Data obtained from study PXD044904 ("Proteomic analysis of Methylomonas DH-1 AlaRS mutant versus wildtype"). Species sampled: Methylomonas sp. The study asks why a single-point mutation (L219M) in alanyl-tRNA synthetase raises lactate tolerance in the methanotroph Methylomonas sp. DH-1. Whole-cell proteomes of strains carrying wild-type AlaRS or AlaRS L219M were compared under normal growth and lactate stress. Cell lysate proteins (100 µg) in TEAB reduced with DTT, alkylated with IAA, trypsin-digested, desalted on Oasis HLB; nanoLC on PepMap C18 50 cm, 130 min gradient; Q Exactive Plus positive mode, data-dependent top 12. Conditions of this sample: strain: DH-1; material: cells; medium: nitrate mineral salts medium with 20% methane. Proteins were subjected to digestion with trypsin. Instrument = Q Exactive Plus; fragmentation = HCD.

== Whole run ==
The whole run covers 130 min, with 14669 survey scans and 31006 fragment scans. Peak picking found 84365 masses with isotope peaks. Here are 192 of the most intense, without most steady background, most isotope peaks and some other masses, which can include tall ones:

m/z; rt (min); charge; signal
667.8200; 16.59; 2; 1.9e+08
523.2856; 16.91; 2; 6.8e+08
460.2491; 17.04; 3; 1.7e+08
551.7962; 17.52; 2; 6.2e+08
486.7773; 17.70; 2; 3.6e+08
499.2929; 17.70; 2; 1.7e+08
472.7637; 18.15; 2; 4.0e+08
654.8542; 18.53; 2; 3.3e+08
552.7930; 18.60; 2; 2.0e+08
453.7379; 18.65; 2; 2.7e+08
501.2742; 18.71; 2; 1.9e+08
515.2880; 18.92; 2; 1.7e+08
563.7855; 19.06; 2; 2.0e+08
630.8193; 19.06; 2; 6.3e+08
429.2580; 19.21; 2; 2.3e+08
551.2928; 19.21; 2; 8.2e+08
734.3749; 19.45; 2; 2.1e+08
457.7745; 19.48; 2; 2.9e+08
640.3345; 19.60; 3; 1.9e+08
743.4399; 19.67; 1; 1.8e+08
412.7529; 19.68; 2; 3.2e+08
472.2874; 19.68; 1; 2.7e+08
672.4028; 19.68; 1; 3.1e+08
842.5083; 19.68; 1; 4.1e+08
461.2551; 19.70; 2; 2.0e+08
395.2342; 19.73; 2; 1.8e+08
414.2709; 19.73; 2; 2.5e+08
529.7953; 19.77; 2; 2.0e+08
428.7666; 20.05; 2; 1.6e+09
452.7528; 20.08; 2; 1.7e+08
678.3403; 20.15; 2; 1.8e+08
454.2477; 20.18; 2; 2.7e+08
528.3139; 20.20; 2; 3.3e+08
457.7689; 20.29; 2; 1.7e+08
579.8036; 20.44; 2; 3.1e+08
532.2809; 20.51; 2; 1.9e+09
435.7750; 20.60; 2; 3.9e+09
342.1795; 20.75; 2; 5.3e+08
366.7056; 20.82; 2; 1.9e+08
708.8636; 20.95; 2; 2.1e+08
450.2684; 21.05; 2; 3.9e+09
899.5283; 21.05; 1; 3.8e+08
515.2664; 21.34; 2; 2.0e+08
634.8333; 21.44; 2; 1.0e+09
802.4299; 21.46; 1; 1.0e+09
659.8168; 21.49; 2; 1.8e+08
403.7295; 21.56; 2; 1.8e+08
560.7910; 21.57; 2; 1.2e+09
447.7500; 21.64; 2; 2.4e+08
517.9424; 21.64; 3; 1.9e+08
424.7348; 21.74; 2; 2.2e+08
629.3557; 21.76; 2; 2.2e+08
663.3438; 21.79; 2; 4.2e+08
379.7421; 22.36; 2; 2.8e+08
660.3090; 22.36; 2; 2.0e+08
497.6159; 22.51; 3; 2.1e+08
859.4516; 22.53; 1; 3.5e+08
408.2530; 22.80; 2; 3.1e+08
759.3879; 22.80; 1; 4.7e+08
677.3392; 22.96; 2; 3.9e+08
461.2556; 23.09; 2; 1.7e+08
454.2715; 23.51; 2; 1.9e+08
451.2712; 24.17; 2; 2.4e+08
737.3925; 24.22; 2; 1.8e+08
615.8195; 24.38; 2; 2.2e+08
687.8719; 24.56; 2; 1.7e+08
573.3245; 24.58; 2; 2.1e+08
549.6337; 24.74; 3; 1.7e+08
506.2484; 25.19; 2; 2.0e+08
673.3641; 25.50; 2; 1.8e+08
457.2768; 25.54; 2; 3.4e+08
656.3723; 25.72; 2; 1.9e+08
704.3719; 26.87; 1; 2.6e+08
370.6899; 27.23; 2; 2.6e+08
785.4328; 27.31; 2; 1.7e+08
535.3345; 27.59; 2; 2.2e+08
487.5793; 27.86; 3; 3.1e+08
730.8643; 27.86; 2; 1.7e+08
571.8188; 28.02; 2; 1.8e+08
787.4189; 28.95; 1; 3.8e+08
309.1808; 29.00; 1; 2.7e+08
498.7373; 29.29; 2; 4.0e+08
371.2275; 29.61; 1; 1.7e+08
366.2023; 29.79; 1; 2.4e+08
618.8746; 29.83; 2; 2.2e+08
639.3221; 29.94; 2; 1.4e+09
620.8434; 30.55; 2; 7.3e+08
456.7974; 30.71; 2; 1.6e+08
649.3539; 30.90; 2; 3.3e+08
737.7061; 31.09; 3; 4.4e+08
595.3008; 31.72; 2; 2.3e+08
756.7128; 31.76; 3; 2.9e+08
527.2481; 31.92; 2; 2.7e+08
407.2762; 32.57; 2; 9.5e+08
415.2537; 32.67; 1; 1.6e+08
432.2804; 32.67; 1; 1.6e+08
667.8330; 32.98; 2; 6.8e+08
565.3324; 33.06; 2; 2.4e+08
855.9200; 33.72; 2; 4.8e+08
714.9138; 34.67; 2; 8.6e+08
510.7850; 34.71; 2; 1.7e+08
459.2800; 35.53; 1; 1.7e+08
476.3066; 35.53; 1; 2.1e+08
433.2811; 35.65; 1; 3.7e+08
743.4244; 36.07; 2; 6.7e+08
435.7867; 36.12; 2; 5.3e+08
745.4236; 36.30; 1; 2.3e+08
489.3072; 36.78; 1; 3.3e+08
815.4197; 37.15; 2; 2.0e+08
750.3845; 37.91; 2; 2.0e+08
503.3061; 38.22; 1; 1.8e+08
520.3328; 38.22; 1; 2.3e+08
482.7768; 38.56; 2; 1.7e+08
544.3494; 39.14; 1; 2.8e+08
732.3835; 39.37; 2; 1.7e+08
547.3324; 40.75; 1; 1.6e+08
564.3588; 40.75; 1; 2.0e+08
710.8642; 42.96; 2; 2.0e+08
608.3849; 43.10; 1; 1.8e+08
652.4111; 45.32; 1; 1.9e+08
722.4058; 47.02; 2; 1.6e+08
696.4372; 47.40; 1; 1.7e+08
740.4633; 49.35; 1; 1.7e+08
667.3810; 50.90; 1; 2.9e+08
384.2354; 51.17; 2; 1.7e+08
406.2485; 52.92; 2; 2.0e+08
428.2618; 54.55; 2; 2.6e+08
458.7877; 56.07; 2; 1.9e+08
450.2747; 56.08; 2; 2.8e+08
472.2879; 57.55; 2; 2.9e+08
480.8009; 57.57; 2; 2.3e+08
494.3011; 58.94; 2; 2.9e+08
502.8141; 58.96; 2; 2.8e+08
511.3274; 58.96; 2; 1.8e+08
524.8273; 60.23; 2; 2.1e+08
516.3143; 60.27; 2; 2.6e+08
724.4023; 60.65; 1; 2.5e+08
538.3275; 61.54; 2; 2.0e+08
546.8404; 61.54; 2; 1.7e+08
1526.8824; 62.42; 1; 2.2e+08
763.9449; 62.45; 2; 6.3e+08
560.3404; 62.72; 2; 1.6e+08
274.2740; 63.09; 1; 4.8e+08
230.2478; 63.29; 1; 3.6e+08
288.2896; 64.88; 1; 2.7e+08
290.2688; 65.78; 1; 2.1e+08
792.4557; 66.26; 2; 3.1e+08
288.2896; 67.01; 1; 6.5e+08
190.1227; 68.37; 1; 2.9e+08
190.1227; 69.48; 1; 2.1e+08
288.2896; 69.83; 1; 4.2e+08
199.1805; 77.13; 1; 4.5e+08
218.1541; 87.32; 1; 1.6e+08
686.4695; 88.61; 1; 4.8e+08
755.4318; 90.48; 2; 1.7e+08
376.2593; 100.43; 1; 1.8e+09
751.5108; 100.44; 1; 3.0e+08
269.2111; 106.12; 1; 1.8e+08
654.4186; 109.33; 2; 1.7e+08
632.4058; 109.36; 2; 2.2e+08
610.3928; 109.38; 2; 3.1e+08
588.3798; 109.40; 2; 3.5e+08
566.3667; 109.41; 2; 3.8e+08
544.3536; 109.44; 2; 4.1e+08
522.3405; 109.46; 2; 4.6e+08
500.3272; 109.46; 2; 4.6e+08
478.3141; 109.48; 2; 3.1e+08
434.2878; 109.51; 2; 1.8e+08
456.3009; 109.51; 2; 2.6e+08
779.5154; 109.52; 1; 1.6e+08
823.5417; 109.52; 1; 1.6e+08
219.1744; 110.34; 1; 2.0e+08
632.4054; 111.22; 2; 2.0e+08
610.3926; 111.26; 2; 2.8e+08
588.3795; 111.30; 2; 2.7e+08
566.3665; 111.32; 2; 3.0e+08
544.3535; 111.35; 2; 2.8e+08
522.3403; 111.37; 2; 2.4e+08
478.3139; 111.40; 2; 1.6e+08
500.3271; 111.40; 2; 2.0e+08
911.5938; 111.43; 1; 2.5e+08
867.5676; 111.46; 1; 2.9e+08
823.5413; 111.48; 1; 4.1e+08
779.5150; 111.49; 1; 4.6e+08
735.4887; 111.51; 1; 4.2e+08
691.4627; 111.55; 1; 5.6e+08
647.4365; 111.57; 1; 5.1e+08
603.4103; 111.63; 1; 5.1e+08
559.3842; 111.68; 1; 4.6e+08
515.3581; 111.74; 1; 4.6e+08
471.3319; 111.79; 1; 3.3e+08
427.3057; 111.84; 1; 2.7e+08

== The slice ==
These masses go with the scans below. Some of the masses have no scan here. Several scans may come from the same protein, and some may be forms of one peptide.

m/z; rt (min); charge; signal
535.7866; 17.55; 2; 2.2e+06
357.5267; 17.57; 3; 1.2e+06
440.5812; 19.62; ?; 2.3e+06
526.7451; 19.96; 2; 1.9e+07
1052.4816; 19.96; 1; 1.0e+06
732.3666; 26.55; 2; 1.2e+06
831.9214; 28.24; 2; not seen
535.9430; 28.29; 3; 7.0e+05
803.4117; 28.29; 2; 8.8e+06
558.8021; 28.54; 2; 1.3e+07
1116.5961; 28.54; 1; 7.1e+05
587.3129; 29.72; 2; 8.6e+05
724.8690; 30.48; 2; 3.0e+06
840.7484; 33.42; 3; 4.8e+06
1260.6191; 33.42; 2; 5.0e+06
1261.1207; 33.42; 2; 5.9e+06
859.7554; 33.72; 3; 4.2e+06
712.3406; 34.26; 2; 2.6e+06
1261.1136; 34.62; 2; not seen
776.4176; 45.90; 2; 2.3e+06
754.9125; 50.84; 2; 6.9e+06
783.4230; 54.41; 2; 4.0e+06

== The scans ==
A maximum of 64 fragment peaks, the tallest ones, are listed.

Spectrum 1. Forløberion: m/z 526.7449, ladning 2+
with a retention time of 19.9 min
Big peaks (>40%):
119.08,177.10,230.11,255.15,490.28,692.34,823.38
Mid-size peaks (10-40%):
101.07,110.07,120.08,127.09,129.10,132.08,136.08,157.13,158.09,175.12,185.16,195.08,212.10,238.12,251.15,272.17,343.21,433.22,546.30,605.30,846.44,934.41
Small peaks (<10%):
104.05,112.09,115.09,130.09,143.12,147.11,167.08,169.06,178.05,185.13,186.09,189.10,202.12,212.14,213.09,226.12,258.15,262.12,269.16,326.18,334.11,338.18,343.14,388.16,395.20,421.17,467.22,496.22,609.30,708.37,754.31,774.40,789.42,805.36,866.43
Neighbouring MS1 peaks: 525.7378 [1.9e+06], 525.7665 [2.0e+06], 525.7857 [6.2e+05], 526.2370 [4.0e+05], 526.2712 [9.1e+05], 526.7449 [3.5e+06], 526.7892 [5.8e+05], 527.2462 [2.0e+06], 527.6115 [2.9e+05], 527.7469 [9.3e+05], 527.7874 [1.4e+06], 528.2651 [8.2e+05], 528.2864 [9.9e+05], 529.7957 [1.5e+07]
Peak assignments:
175.12 → y1 +R
272.17 → y2 +P
343.21 → y3 +A
490.28 → y4 +F
605.30 → y5 +D
692.34 → y6 +S
823.38 → y7 +M
230.11 → b2 +TQ
158.09 → y1-NH3
255.15 → y2-NH3
326.18 → y3-NH3
934.41 → y8-NH3
467.22 → y8-H2O^2
212.10 → b2-H2O
213.09 → b2-NH3
343.14 → b3-H2O
202.12 → a2
334.11 → internal-MSD
421.17 → internal-SDFA
101.07 → immonium Q
104.05 → immonium M
112.09 → immonium R-NH3
120.08 → immonium F
Possible sequences:
* TQMSDFAPR, secure

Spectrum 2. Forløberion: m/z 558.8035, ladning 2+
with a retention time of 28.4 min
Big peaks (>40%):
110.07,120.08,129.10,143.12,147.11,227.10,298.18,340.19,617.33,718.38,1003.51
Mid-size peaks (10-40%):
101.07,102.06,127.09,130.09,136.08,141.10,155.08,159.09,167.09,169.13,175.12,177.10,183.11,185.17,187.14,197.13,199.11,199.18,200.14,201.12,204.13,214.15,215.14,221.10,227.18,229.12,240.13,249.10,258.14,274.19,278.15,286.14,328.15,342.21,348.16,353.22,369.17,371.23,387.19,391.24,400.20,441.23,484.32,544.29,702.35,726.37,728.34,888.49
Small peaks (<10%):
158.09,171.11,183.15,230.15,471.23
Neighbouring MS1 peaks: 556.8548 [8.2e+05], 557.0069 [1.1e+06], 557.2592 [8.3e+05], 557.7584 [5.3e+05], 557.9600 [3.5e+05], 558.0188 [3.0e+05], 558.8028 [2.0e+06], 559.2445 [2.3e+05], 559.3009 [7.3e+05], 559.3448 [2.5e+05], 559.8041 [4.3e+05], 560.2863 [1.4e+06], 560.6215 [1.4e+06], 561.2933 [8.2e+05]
Peak assignments:
147.11 → y1 +K
278.15 → y2 +M
391.24 → y3 +I
617.33 → y5 +PE
718.38 → y6 +T
888.49 → y8 +GI
1003.51 → y9 +D
229.12 → b2 +ID
286.14 → b3 +G
726.37 → b7
129.10 → y1-H2O
130.09 → y1-NH3
201.12 → a2
258.14 → a3
328.15 → internal-TPE
340.19 → internal-PEI
387.19 → internal-DGIT
441.23 → internal-ITPE
471.23 → internal-PEIM
102.06 → immonium E
Possible sequences:
* IDGITPEIMK, secure

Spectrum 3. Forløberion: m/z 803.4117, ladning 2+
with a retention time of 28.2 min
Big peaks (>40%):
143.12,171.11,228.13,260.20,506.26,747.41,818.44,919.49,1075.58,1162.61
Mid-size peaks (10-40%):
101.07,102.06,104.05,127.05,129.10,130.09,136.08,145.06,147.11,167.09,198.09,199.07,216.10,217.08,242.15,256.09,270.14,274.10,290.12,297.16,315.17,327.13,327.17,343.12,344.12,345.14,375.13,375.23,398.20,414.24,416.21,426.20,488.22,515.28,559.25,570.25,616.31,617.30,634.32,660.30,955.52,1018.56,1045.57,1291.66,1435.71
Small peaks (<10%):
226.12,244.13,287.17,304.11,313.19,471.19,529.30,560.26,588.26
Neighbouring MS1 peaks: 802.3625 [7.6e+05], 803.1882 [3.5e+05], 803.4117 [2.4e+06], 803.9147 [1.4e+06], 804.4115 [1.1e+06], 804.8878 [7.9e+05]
Peak assignments:
147.11 → y1 +K
260.20 → y2 +I
375.23 → y3 +D
506.26 → y4 +M
634.32 → y5 +Q
747.41 → y6 +L
818.44 → y7 +A
919.49 → y8 +T
1018.56 → y9 +V
1075.58 → y10 +G
1162.61 → y11 +S
1291.66 → y12 +E
1435.71 → y14 +GS
171.11 → b2 +VA
228.13 → b3 +G
315.17 → b4 +S
588.26 → b7 +ESG
129.10 → y1-H2O
130.09 → y1-NH3
616.31 → y5-H2O
617.30 → y5-NH3
297.16 → b4-H2O
426.20 → b5-H2O
570.25 → b7-H2O
143.12 → a2
287.17 → a4
560.26 → a7
127.05 → internal-GS-H2O
145.06 → internal-GS
198.09 → internal-AGS-H2O
199.07 → internal-SE-H2O
216.10 → internal-AGS
217.08 → internal-SE
226.12 → internal-SGV-H2O
242.15 → internal-LQ
244.13 → internal-SGV
256.09 → internal-GSE-H2O
274.10 → internal-GSE
304.11 → internal-SES
313.19 → internal-ALQ
345.14 → internal-AGSE
375.13 → internal-QMD
414.24 → internal-TALQ
488.22 → internal-LQMD
101.07 → immonium Q
102.06 → immonium E
104.05 → immonium M
Possible sequences:
* VAGSESGVTALQMDIK, secure

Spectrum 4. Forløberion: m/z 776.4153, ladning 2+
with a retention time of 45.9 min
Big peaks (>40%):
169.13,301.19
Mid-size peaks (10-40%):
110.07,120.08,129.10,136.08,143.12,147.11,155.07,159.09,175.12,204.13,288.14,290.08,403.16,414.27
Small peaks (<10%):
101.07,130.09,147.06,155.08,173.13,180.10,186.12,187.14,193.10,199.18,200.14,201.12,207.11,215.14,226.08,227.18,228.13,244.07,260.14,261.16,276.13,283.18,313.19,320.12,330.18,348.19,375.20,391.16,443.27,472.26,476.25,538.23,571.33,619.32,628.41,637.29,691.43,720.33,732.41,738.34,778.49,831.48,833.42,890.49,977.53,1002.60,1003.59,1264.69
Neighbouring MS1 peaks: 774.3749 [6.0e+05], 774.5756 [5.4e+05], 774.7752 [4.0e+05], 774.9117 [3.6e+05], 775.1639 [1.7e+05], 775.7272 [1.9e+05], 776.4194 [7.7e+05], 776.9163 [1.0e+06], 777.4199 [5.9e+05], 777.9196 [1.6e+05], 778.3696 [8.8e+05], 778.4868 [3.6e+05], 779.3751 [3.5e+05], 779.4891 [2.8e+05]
Peak assignments:
147.11 → y1 +K
204.13 → y2 +G
301.19 → y3 +P
414.27 → y4 +L
628.41 → y6 +TI
1002.60 → y10
1264.69 → y12 +DF
288.14 → b2 +[Carbamyl]-LM
403.16 → b3 +D
130.09 → y1-NH3
186.12 → y2-H2O
283.18 → y3-H2O
129.10 → a1
260.14 → a2
276.13 → internal-FGA
320.12 → internal-DFG
330.18 → internal-FVT-H2O
348.19 → internal-FVT
375.20 → internal-GAFV
391.16 → internal-DFGA
120.08 → immonium F
Possible sequences:
* [Carbamyl]-LMDFGAFVTILPGK, probable

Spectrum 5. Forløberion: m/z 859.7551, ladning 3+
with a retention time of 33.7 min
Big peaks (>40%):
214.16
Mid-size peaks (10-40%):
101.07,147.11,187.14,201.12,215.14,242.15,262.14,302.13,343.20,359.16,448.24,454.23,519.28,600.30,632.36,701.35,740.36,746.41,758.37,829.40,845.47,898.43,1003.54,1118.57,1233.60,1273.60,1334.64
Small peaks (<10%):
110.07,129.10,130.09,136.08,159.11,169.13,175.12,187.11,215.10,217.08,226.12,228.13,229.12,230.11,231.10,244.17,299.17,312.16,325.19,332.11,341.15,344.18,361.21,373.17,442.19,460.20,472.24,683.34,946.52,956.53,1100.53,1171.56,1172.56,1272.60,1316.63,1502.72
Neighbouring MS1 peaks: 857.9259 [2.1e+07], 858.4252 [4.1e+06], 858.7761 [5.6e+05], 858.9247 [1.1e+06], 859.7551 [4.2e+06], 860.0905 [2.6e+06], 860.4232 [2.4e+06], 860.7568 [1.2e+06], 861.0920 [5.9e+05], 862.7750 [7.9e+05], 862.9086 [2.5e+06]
Peak assignments:
147.11 → y1 +K
262.14 → y2 +D
361.21 → y3 +V
448.24 → y4 +S
519.28 → y5 +A
632.36 → y6 +I
746.41 → y7 +N
845.47 → y8 +V
946.52 → y9 +T
1003.54 → y10 +G
1118.57 → y11 +D
1233.60 → y12 +D
1334.64 → y13 +T
242.15 → b2 +[Carbamidomethyl]-AI
343.20 → b3 +T
472.24 → b4 +E
600.30 → b5 +Q
701.35 → b6 +T
758.37 → b7 +G
829.40 → b8 +A
129.10 → y1-H2O
130.09 → y1-NH3
344.18 → y3-NH3
1316.63 → y13-H2O
325.19 → b3-H2O
454.23 → b4-H2O
683.34 → b6-H2O
740.36 → b7-H2O
898.43 → b9-H2O
101.07 → a1
214.16 → a2
159.11 → internal-SV-CO
187.11 → internal-SV
187.14 → internal-IT-CO
201.12 → internal-TV
215.10 → internal-VD
215.14 → internal-IT
217.08 → internal-TD
228.13 → internal-NI
229.12 → internal-DL
230.11 → internal-QT
231.10 → internal-TE
299.17 → internal-NIA
302.13 → internal-SVD
332.11 → internal-TDD
341.15 → internal-TEQ-H2O
359.16 → internal-TEQ
373.17 → internal-ASVD
460.20 → internal-TEQT
Possible sequences:
* [Carbamidomethyl]-AITEQTGASVDLTDDGTVNIASVDK, favoured

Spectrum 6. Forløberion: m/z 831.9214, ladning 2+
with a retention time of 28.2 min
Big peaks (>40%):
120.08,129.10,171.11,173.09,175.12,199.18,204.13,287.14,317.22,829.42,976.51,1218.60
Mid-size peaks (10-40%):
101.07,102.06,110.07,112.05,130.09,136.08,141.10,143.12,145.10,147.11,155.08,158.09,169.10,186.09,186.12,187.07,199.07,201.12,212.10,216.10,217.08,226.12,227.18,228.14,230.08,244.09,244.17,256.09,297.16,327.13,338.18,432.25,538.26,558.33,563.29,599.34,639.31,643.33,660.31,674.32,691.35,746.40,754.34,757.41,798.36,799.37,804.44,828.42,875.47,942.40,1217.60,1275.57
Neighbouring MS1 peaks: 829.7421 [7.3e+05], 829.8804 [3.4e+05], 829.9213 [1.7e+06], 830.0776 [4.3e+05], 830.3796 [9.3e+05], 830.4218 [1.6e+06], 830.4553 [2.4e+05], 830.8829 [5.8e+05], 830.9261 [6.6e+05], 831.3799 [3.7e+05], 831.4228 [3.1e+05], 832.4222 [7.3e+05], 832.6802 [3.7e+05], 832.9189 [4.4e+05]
Peak assignments:
204.13 → y1 +K[Carbamidomethyl]
317.22 → y2 +I
432.25 → y3 +D
563.29 → y4 +M
691.35 → y5 +Q
804.44 → y6 +L
875.47 → y7 +A
976.51 → y8 +T
171.11 → b2 +VA
228.14 → b3 +G
186.12 → y1-H2O
674.32 → y5-NH3
297.16 → b4-H2O
143.12 → a2
216.10 → internal-AGS
101.07 → immonium Q
102.06 → immonium E
Possible sequences:
* VAGSESGVTALQMDIK[Carbamidomethyl], outside chance
* VAGSESGVTALQMD[Carbamidomethyl]IK, outside chance
Positional isomers that this scan does not fully resolve.

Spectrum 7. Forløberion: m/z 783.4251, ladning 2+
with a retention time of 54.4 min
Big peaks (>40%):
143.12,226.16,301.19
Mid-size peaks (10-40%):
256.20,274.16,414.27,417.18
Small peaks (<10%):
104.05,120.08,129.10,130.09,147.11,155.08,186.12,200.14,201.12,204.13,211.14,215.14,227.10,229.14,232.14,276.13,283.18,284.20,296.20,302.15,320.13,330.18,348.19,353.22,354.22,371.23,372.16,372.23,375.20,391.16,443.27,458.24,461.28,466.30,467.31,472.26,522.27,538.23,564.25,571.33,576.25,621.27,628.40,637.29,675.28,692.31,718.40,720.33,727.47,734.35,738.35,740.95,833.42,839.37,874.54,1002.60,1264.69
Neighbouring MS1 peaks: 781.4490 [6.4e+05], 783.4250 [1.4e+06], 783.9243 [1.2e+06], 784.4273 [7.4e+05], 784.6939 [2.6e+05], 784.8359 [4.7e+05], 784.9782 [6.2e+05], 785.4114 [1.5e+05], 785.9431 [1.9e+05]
Against scan 4, this peptide measures about 14.02 Da heavier. The peaks in common include that scan's y1, y2, y3, y4, y6, y10 and y12. Moved by the same mass: that scan's b2 to 302.15, b3 to 417.18.
Peak assignments:
147.11 → y1 +K
204.13 → y2 +G
301.19 → y3 +P
414.27 → y4 +L
628.40 → y6 +TI
727.47 → y7 +V
874.54 → y8 +F
1002.60 → y10 +GA
1264.69 → y12 +DF
302.15 → b2 +[Carbamidomethyl]-LM
417.18 → b3 +D
564.25 → b4 +F
621.27 → b5 +G
692.31 → b6 +A
839.37 → b7 +F
129.10 → y1-H2O
130.09 → y1-NH3
186.12 → y2-H2O
283.18 → y3-H2O
143.12 → a1
274.16 → a2
155.08 → internal-PG
201.12 → internal-VT
211.14 → internal-LP
215.14 → internal-TI
276.13 → internal-FGA
320.13 → internal-DFG
330.18 → internal-FVT-H2O
348.19 → internal-FVT
375.20 → internal-GAFV
391.16 → internal-DFGA
461.28 → internal-FVTI
104.05 → immonium M
120.08 → immonium F
Possible sequences:
* [Carbamidomethyl]-LMDFGAFVTILPGK, favoured

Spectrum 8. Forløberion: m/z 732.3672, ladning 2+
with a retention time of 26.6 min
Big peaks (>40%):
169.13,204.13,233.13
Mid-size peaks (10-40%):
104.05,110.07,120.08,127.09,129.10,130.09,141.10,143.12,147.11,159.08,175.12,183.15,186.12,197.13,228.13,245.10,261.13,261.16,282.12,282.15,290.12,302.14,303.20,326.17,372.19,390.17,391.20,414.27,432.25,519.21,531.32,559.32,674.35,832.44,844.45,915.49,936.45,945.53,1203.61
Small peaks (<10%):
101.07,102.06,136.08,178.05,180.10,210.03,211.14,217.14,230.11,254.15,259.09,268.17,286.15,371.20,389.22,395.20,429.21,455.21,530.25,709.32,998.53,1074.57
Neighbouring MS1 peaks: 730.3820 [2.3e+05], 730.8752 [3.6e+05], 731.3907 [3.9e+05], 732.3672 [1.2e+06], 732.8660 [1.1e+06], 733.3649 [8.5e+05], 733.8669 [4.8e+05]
Peak assignments:
147.11 → y1 +K
204.13 → y2 +G
303.20 → y3 +V
432.25 → y4 +E
531.32 → y5 +V
832.44 → y8 +TAE
945.53 → y9 +I
1074.57 → y10 +E
1203.61 → y11 +E
261.13 → b2 +M[Oxidation]I
390.17 → b3 +E
519.21 → b4 +E
129.10 → y1-H2O
130.09 → y1-NH3
186.12 → y2-H2O
197.13 → b2-CH4SO
326.17 → b3-CH4SO
455.21 → b4-CH4SO
233.13 → a2
302.14 → internal-TAE
102.06 → immonium E
104.05 → immonium M
Possible sequences:
* M[Oxidation]IEEITAEVEVGK, secure

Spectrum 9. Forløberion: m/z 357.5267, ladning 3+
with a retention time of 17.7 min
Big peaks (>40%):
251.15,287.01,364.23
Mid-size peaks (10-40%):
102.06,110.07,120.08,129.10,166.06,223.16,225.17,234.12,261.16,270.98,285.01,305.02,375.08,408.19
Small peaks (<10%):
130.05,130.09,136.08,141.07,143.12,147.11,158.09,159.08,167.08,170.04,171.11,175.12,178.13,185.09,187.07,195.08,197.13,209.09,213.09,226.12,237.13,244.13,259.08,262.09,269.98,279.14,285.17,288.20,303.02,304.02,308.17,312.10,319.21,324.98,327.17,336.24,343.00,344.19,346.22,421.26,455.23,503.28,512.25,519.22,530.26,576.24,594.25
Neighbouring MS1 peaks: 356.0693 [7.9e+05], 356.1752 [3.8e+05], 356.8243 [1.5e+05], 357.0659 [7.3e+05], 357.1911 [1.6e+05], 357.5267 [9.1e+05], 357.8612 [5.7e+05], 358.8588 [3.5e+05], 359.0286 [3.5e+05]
Peak assignments:
147.11 → y1 +K
261.16 → y2 +N
408.19 → y3 +M[Oxidation]
594.25 → y5 +GE
251.15 → b2 +LH
364.23 → b3 +I
129.10 → y1-H2O
130.09 → y1-NH3
244.13 → y2-NH3
344.19 → y3-CH4SO
519.22 → y4-H2O
530.26 → y5-CH4SO
576.24 → y5-H2O
346.22 → b3-H2O
223.16 → a2
336.24 → a3
421.26 → internal-HILG
102.06 → immonium E
110.07 → immonium H
Possible sequences:
* LHILGEM[Oxidation]NK, secure

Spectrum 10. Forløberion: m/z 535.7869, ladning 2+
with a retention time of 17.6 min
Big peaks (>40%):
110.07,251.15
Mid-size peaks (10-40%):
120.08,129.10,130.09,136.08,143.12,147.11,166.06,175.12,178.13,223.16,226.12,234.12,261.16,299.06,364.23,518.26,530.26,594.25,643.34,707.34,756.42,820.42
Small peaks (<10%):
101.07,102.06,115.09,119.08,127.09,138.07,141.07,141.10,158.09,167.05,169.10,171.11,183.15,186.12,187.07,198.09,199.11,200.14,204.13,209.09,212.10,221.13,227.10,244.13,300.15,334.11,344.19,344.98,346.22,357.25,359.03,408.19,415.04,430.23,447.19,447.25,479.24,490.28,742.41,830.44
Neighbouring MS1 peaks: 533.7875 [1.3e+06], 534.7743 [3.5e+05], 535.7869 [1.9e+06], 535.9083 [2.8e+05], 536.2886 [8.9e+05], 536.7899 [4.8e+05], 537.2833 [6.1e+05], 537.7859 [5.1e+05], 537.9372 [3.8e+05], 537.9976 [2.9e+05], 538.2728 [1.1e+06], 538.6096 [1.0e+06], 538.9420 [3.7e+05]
The same neutral mass as scan 9, in a different charge state and at about the same time. Shared peaks include scan 9's b2, b3, y1, y2, y3 and y5.
Peak assignments:
147.11 → y1 +K
261.16 → y2 +N
408.19 → y3 +M[Oxidation]
594.25 → y5 +GE
707.34 → y6 +L
820.42 → y7 +I
479.24 → y8^2 +H
251.15 → b2 +LH
364.23 → b3 +I
129.10 → y1-H2O
130.09 → y1-NH3
244.13 → y2-NH3
344.19 → y3-CH4SO
530.26 → y5-CH4SO
643.34 → y6-CH4SO
756.42 → y7-CH4SO
447.25 → y8-CH4SO^2
346.22 → b3-H2O
223.16 → a2
143.12 → internal-LG-CO
171.11 → internal-LG
187.07 → internal-GE
300.15 → internal-LGE
334.11 → internal-GEM[Oxidation]
447.19 → internal-LGEM[Oxidation]
102.06 → immonium E
110.07 → immonium H
Possible sequences:
* LHILGEM[Oxidation]NK, secure

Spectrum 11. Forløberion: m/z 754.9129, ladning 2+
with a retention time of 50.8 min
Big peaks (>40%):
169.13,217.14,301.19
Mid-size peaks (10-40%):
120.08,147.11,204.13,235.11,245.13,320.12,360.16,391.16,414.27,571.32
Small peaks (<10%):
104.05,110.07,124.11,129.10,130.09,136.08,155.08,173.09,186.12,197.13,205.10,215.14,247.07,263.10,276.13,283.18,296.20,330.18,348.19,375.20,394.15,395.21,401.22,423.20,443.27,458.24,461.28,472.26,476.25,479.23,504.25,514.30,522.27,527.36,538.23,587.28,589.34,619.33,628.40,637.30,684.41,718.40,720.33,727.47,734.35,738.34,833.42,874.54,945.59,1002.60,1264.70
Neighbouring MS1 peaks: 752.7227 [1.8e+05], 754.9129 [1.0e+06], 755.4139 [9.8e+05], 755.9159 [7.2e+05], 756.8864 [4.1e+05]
Compared with scan 4, this peptide measures about 43.00 Da lighter. Recurring here: that scan's y1, y2, y3, y4, y6, y10 and y12. Moved by the same mass: that scan's b2 to 245.13, b3 to 360.16.
Peak assignments:
147.11 → y1 +K
204.13 → y2 +G
301.19 → y3 +P
414.27 → y4 +L
527.36 → y5 +I
628.40 → y6 +T
727.47 → y7 +V
874.54 → y8 +F
1002.60 → y10 +GA
1264.70 → y12 +DF
245.13 → b2 +LM
360.16 → b3 +D
129.10 → y1-H2O
130.09 → y1-NH3
186.12 → y2-H2O
283.18 → y3-H2O
217.14 → a2
155.08 → internal-PG
197.13 → internal-TI-H2O
205.10 → internal-FG
215.14 → internal-TI
235.11 → internal-DF-CO
247.07 → internal-MD
263.10 → internal-DF
276.13 → internal-FGA
320.12 → internal-DFG
330.18 → internal-FVT-H2O
348.19 → internal-FVT
375.20 → internal-GAFV
391.16 → internal-DFGA
394.15 → internal-MDF
423.20 → internal-FGAF
461.28 → internal-FVTI
104.05 → immonium M
120.08 → immonium F
Possible sequences:
* LMDFGAFVTILPGK, secure

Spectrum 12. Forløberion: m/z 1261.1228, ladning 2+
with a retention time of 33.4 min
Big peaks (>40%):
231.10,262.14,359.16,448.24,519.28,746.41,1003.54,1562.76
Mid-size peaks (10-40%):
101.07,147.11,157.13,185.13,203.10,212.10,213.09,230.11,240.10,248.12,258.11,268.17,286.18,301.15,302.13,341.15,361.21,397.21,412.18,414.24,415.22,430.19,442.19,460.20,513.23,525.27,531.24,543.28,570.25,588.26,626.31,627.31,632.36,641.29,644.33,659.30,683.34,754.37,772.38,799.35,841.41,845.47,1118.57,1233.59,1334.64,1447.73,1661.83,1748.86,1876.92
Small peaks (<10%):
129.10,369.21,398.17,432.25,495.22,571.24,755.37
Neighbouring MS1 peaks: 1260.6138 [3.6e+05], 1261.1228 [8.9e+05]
Peak assignments:
147.11 → y1 +K
262.14 → y2 +D
361.21 → y3 +V
448.24 → y4 +S
519.28 → y5 +A
632.36 → y6 +I
746.41 → y7 +N
845.47 → y8 +V
1003.54 → y10 +GT
1118.57 → y11 +D
1233.59 → y12 +D
1334.64 → y13 +T
1447.73 → y14 +L
1562.76 → y15 +D
1661.83 → y16 +V
1748.86 → y17 +S
1876.92 → y19 +GA
185.13 → b2 +AI
286.18 → b3 +T
415.22 → b4 +E
543.28 → b5 +Q
644.33 → b6 +T
772.38 → b8 +GA
129.10 → y1-H2O
268.17 → b3-H2O
397.21 → b4-H2O
525.27 → b5-H2O
626.31 → b6-H2O
683.34 → b7-H2O
754.37 → b8-H2O
841.41 → b9-H2O
157.13 → a2
203.10 → internal-TE-CO
212.10 → internal-QT-H2O
213.09 → internal-TE-H2O
230.11 → internal-QT
231.10 → internal-TE
240.10 → internal-EQ-H2O
258.11 → internal-EQ
302.13 → internal-SVD
341.15 → internal-TEQ-H2O
359.16 → internal-TEQ
460.20 → internal-TEQT
101.07 → immonium Q
Possible sequences:
* AITEQTGASVDLTDDGTVNIASVDK isolated at M+1, secure

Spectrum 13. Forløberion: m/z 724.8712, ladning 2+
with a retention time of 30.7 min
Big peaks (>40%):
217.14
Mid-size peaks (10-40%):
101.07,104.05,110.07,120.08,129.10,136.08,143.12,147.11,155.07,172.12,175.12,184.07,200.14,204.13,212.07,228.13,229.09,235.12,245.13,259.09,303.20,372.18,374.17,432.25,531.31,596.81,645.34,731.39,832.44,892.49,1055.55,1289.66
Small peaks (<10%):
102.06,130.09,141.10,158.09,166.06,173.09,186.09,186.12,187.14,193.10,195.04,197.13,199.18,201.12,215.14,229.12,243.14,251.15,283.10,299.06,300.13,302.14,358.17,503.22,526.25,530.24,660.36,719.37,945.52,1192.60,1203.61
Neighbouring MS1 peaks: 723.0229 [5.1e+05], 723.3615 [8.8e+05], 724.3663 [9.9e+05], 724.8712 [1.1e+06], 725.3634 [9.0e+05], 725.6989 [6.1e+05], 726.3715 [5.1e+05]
Peak assignments:
147.11 → y1 +K
204.13 → y2 +G
303.20 → y3 +V
432.25 → y4 +E
531.31 → y5 +V
660.36 → y6 +E
731.39 → y7 +A
832.44 → y8 +T
945.52 → y9 +I
1203.61 → y11 +EE
245.13 → b2 +MI
374.17 → b3 +E
503.22 → b4 +E
129.10 → y1-H2O
130.09 → y1-NH3
186.12 → y2-H2O
217.14 → a2
302.14 → internal-TAE
372.18 → internal-IEE
102.06 → immonium E
104.05 → immonium M
Possible sequences:
* MIEEITAEVEVGK isolated at M+1, secure

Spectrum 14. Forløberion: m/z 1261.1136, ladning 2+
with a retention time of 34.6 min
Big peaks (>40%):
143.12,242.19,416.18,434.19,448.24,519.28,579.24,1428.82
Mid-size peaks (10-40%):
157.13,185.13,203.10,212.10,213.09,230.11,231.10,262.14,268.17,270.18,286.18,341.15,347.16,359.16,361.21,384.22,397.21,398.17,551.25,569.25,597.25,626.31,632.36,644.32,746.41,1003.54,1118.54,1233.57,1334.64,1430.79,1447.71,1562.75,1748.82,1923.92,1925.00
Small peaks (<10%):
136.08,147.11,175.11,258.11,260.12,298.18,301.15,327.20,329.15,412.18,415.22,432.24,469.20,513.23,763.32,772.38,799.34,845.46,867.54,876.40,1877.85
Peak assignments:
147.11 → y1 +K
262.14 → y2 +D
361.21 → y3 +V
448.24 → y4 +S
519.28 → y5 +A
632.36 → y6 +I
746.41 → y7 +N
845.46 → y8 +V
1003.54 → y10 +GT
1334.64 → y13 +TDD
1562.75 → y15 +DL
185.13 → b2 +AI
286.18 → b3 +T
415.22 → b4 +E
644.32 → b6 +QT
772.38 → b8 +GA
268.17 → b3-H2O
397.21 → b4-H2O
626.31 → b6-H2O
157.13 → a2
212.10 → internal-TGA-H2O
230.11 → internal-TGA
327.20 → internal-VNI
341.15 → internal-TEQ-H2O
359.16 → internal-TEQ
416.18 → internal-EQTG
Possible sequences:
* AITEQTGASVDLTDDGTVNIASVDK isolated at M+1, probable

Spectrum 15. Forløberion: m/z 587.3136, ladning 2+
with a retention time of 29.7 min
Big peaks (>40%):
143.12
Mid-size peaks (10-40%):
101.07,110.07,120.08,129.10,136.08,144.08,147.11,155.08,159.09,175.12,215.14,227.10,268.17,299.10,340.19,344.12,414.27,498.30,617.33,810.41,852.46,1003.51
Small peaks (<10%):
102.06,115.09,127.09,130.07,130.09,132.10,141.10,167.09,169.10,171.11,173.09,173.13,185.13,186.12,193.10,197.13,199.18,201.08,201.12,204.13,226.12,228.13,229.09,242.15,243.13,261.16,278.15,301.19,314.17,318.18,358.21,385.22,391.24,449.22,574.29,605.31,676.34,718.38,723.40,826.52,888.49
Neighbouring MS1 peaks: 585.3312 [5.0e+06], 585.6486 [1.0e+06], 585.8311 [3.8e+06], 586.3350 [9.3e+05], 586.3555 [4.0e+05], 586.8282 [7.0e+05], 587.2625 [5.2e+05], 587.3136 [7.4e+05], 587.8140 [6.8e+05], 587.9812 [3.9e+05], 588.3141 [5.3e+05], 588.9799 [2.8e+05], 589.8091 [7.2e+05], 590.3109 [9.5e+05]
Compared with scan 2, the neutral mass is about 57.02 Da heavier. The peaks in common include scan 2's y1, y2, y3, y5, y6, y8 and y9.
Peak assignments:
147.11 → y1 +K
278.15 → y2 +M
391.24 → y3 +I
617.33 → y5 +PE
718.38 → y6 +T
888.49 → y8 +GI
1003.51 → y9 +D
171.11 → b1 +[Carbamidomethyl]-I
129.10 → y1-H2O
130.09 → y1-NH3
143.12 → a1
340.19 → internal-PEI
102.06 → immonium E
Possible sequences:
* [Carbamidomethyl]-IDGITPEIMK, probable

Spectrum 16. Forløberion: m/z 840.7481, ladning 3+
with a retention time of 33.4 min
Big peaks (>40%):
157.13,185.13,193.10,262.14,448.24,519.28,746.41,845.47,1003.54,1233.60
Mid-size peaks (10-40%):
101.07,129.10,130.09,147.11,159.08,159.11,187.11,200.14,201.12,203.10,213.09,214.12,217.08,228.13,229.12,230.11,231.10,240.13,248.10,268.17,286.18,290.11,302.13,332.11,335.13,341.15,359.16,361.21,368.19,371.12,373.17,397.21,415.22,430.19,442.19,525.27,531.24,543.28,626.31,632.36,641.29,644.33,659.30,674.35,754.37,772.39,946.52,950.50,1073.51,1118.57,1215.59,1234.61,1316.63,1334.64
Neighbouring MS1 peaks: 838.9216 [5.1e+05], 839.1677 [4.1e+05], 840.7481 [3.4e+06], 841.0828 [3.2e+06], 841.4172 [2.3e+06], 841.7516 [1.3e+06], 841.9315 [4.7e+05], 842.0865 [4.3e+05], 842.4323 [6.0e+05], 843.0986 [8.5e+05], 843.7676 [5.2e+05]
Peak assignments:
147.11 → y1 +K
262.14 → y2 +D
361.21 → y3 +V
448.24 → y4 +S
519.28 → y5 +A
632.36 → y6 +I
746.41 → y7 +N
845.47 → y8 +V
946.52 → y9 +T
1003.54 → y10 +G
1118.57 → y11 +D
1233.60 → y12 +D
1334.64 → y13 +T
185.13 → b2 +AI
286.18 → b3 +T
415.22 → b4 +E
543.28 → b5 +Q
644.33 → b6 +T
772.39 → b8 +GA
1073.51 → b11 +SVD
129.10 → y1-H2O
130.09 → y1-NH3
1215.59 → y12-H2O
1316.63 → y13-H2O
268.17 → b3-H2O
397.21 → b4-H2O
525.27 → b5-H2O
626.31 → b6-H2O
754.37 → b8-H2O
157.13 → a2
159.08 → internal-TG
159.11 → internal-SV-CO
187.11 → internal-SV
200.14 → internal-NI-CO
201.12 → internal-TV
203.10 → internal-TE-CO
213.09 → internal-TE-H2O
214.12 → internal-VN
217.08 → internal-TD
228.13 → internal-NI
229.12 → internal-DL
230.11 → internal-QT
231.10 → internal-TE
302.13 → internal-SVD
332.11 → internal-TDD
341.15 → internal-TEQ-H2O
359.16 → internal-TEQ
373.17 → internal-ASVD
101.07 → immonium Q
Possible sequences:
* AITEQTGASVDLTDDGTVNIASVDK, secure

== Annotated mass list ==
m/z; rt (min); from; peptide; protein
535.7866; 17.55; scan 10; LHILGEM[Oxidation]NK; pnp
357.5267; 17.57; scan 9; LHILGEM[Oxidation]NK; pnp
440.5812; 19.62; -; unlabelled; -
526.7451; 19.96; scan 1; TQMSDFAPR; pnp
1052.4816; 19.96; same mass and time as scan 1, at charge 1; TQMSDFAPR; pnp
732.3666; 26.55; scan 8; M[Oxidation]IEEITAEVEVGK; pnp
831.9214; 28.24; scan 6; VAGSESGVTALQMDIK[Carbamidomethyl] (only a guess); pnp, if the peptide is right
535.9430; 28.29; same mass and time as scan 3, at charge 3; VAGSESGVTALQMDIK; pnp
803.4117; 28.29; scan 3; VAGSESGVTALQMDIK; pnp
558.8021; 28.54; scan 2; IDGITPEIMK; pnp
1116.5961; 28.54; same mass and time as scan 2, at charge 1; IDGITPEIMK; pnp
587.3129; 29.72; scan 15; [Carbamidomethyl]-IDGITPEIMK; pnp
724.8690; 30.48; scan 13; MIEEITAEVEVGK isolated at M+1; pnp
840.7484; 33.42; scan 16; AITEQTGASVDLTDDGTVNIASVDK; pnp
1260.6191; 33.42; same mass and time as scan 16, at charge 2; AITEQTGASVDLTDDGTVNIASVDK; pnp
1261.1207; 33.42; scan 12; AITEQTGASVDLTDDGTVNIASVDK isolated at M+1; pnp
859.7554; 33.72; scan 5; [Carbamidomethyl]-AITEQTGASVDLTDDGTVNIASVDK (uncertain); pnp, if the peptide is right
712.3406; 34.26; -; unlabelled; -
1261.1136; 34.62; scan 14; AITEQTGASVDLTDDGTVNIASVDK isolated at M+1; pnp
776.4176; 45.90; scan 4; [Carbamyl]-LMDFGAFVTILPGK; pnp
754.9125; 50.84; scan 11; LMDFGAFVTILPGK; pnp
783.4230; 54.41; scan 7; [Carbamidomethyl]-LMDFGAFVTILPGK (uncertain); pnp, if the peptide is right

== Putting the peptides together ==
- Scans 1, 2, 3, 4, 8, 9, 10, 11, 12, 13, 14, 15 and 16: 7 peptides of Polyribonucleotide nucleotidyltransferase (pnp, A0A291IL37, Methylomonas koyamae). These scans cover residues 492-517, 528-536, 543-551, 575-599, 608-620 and 629-642 of its 692 residues. Scans 5, 6 and 7 may belong here too.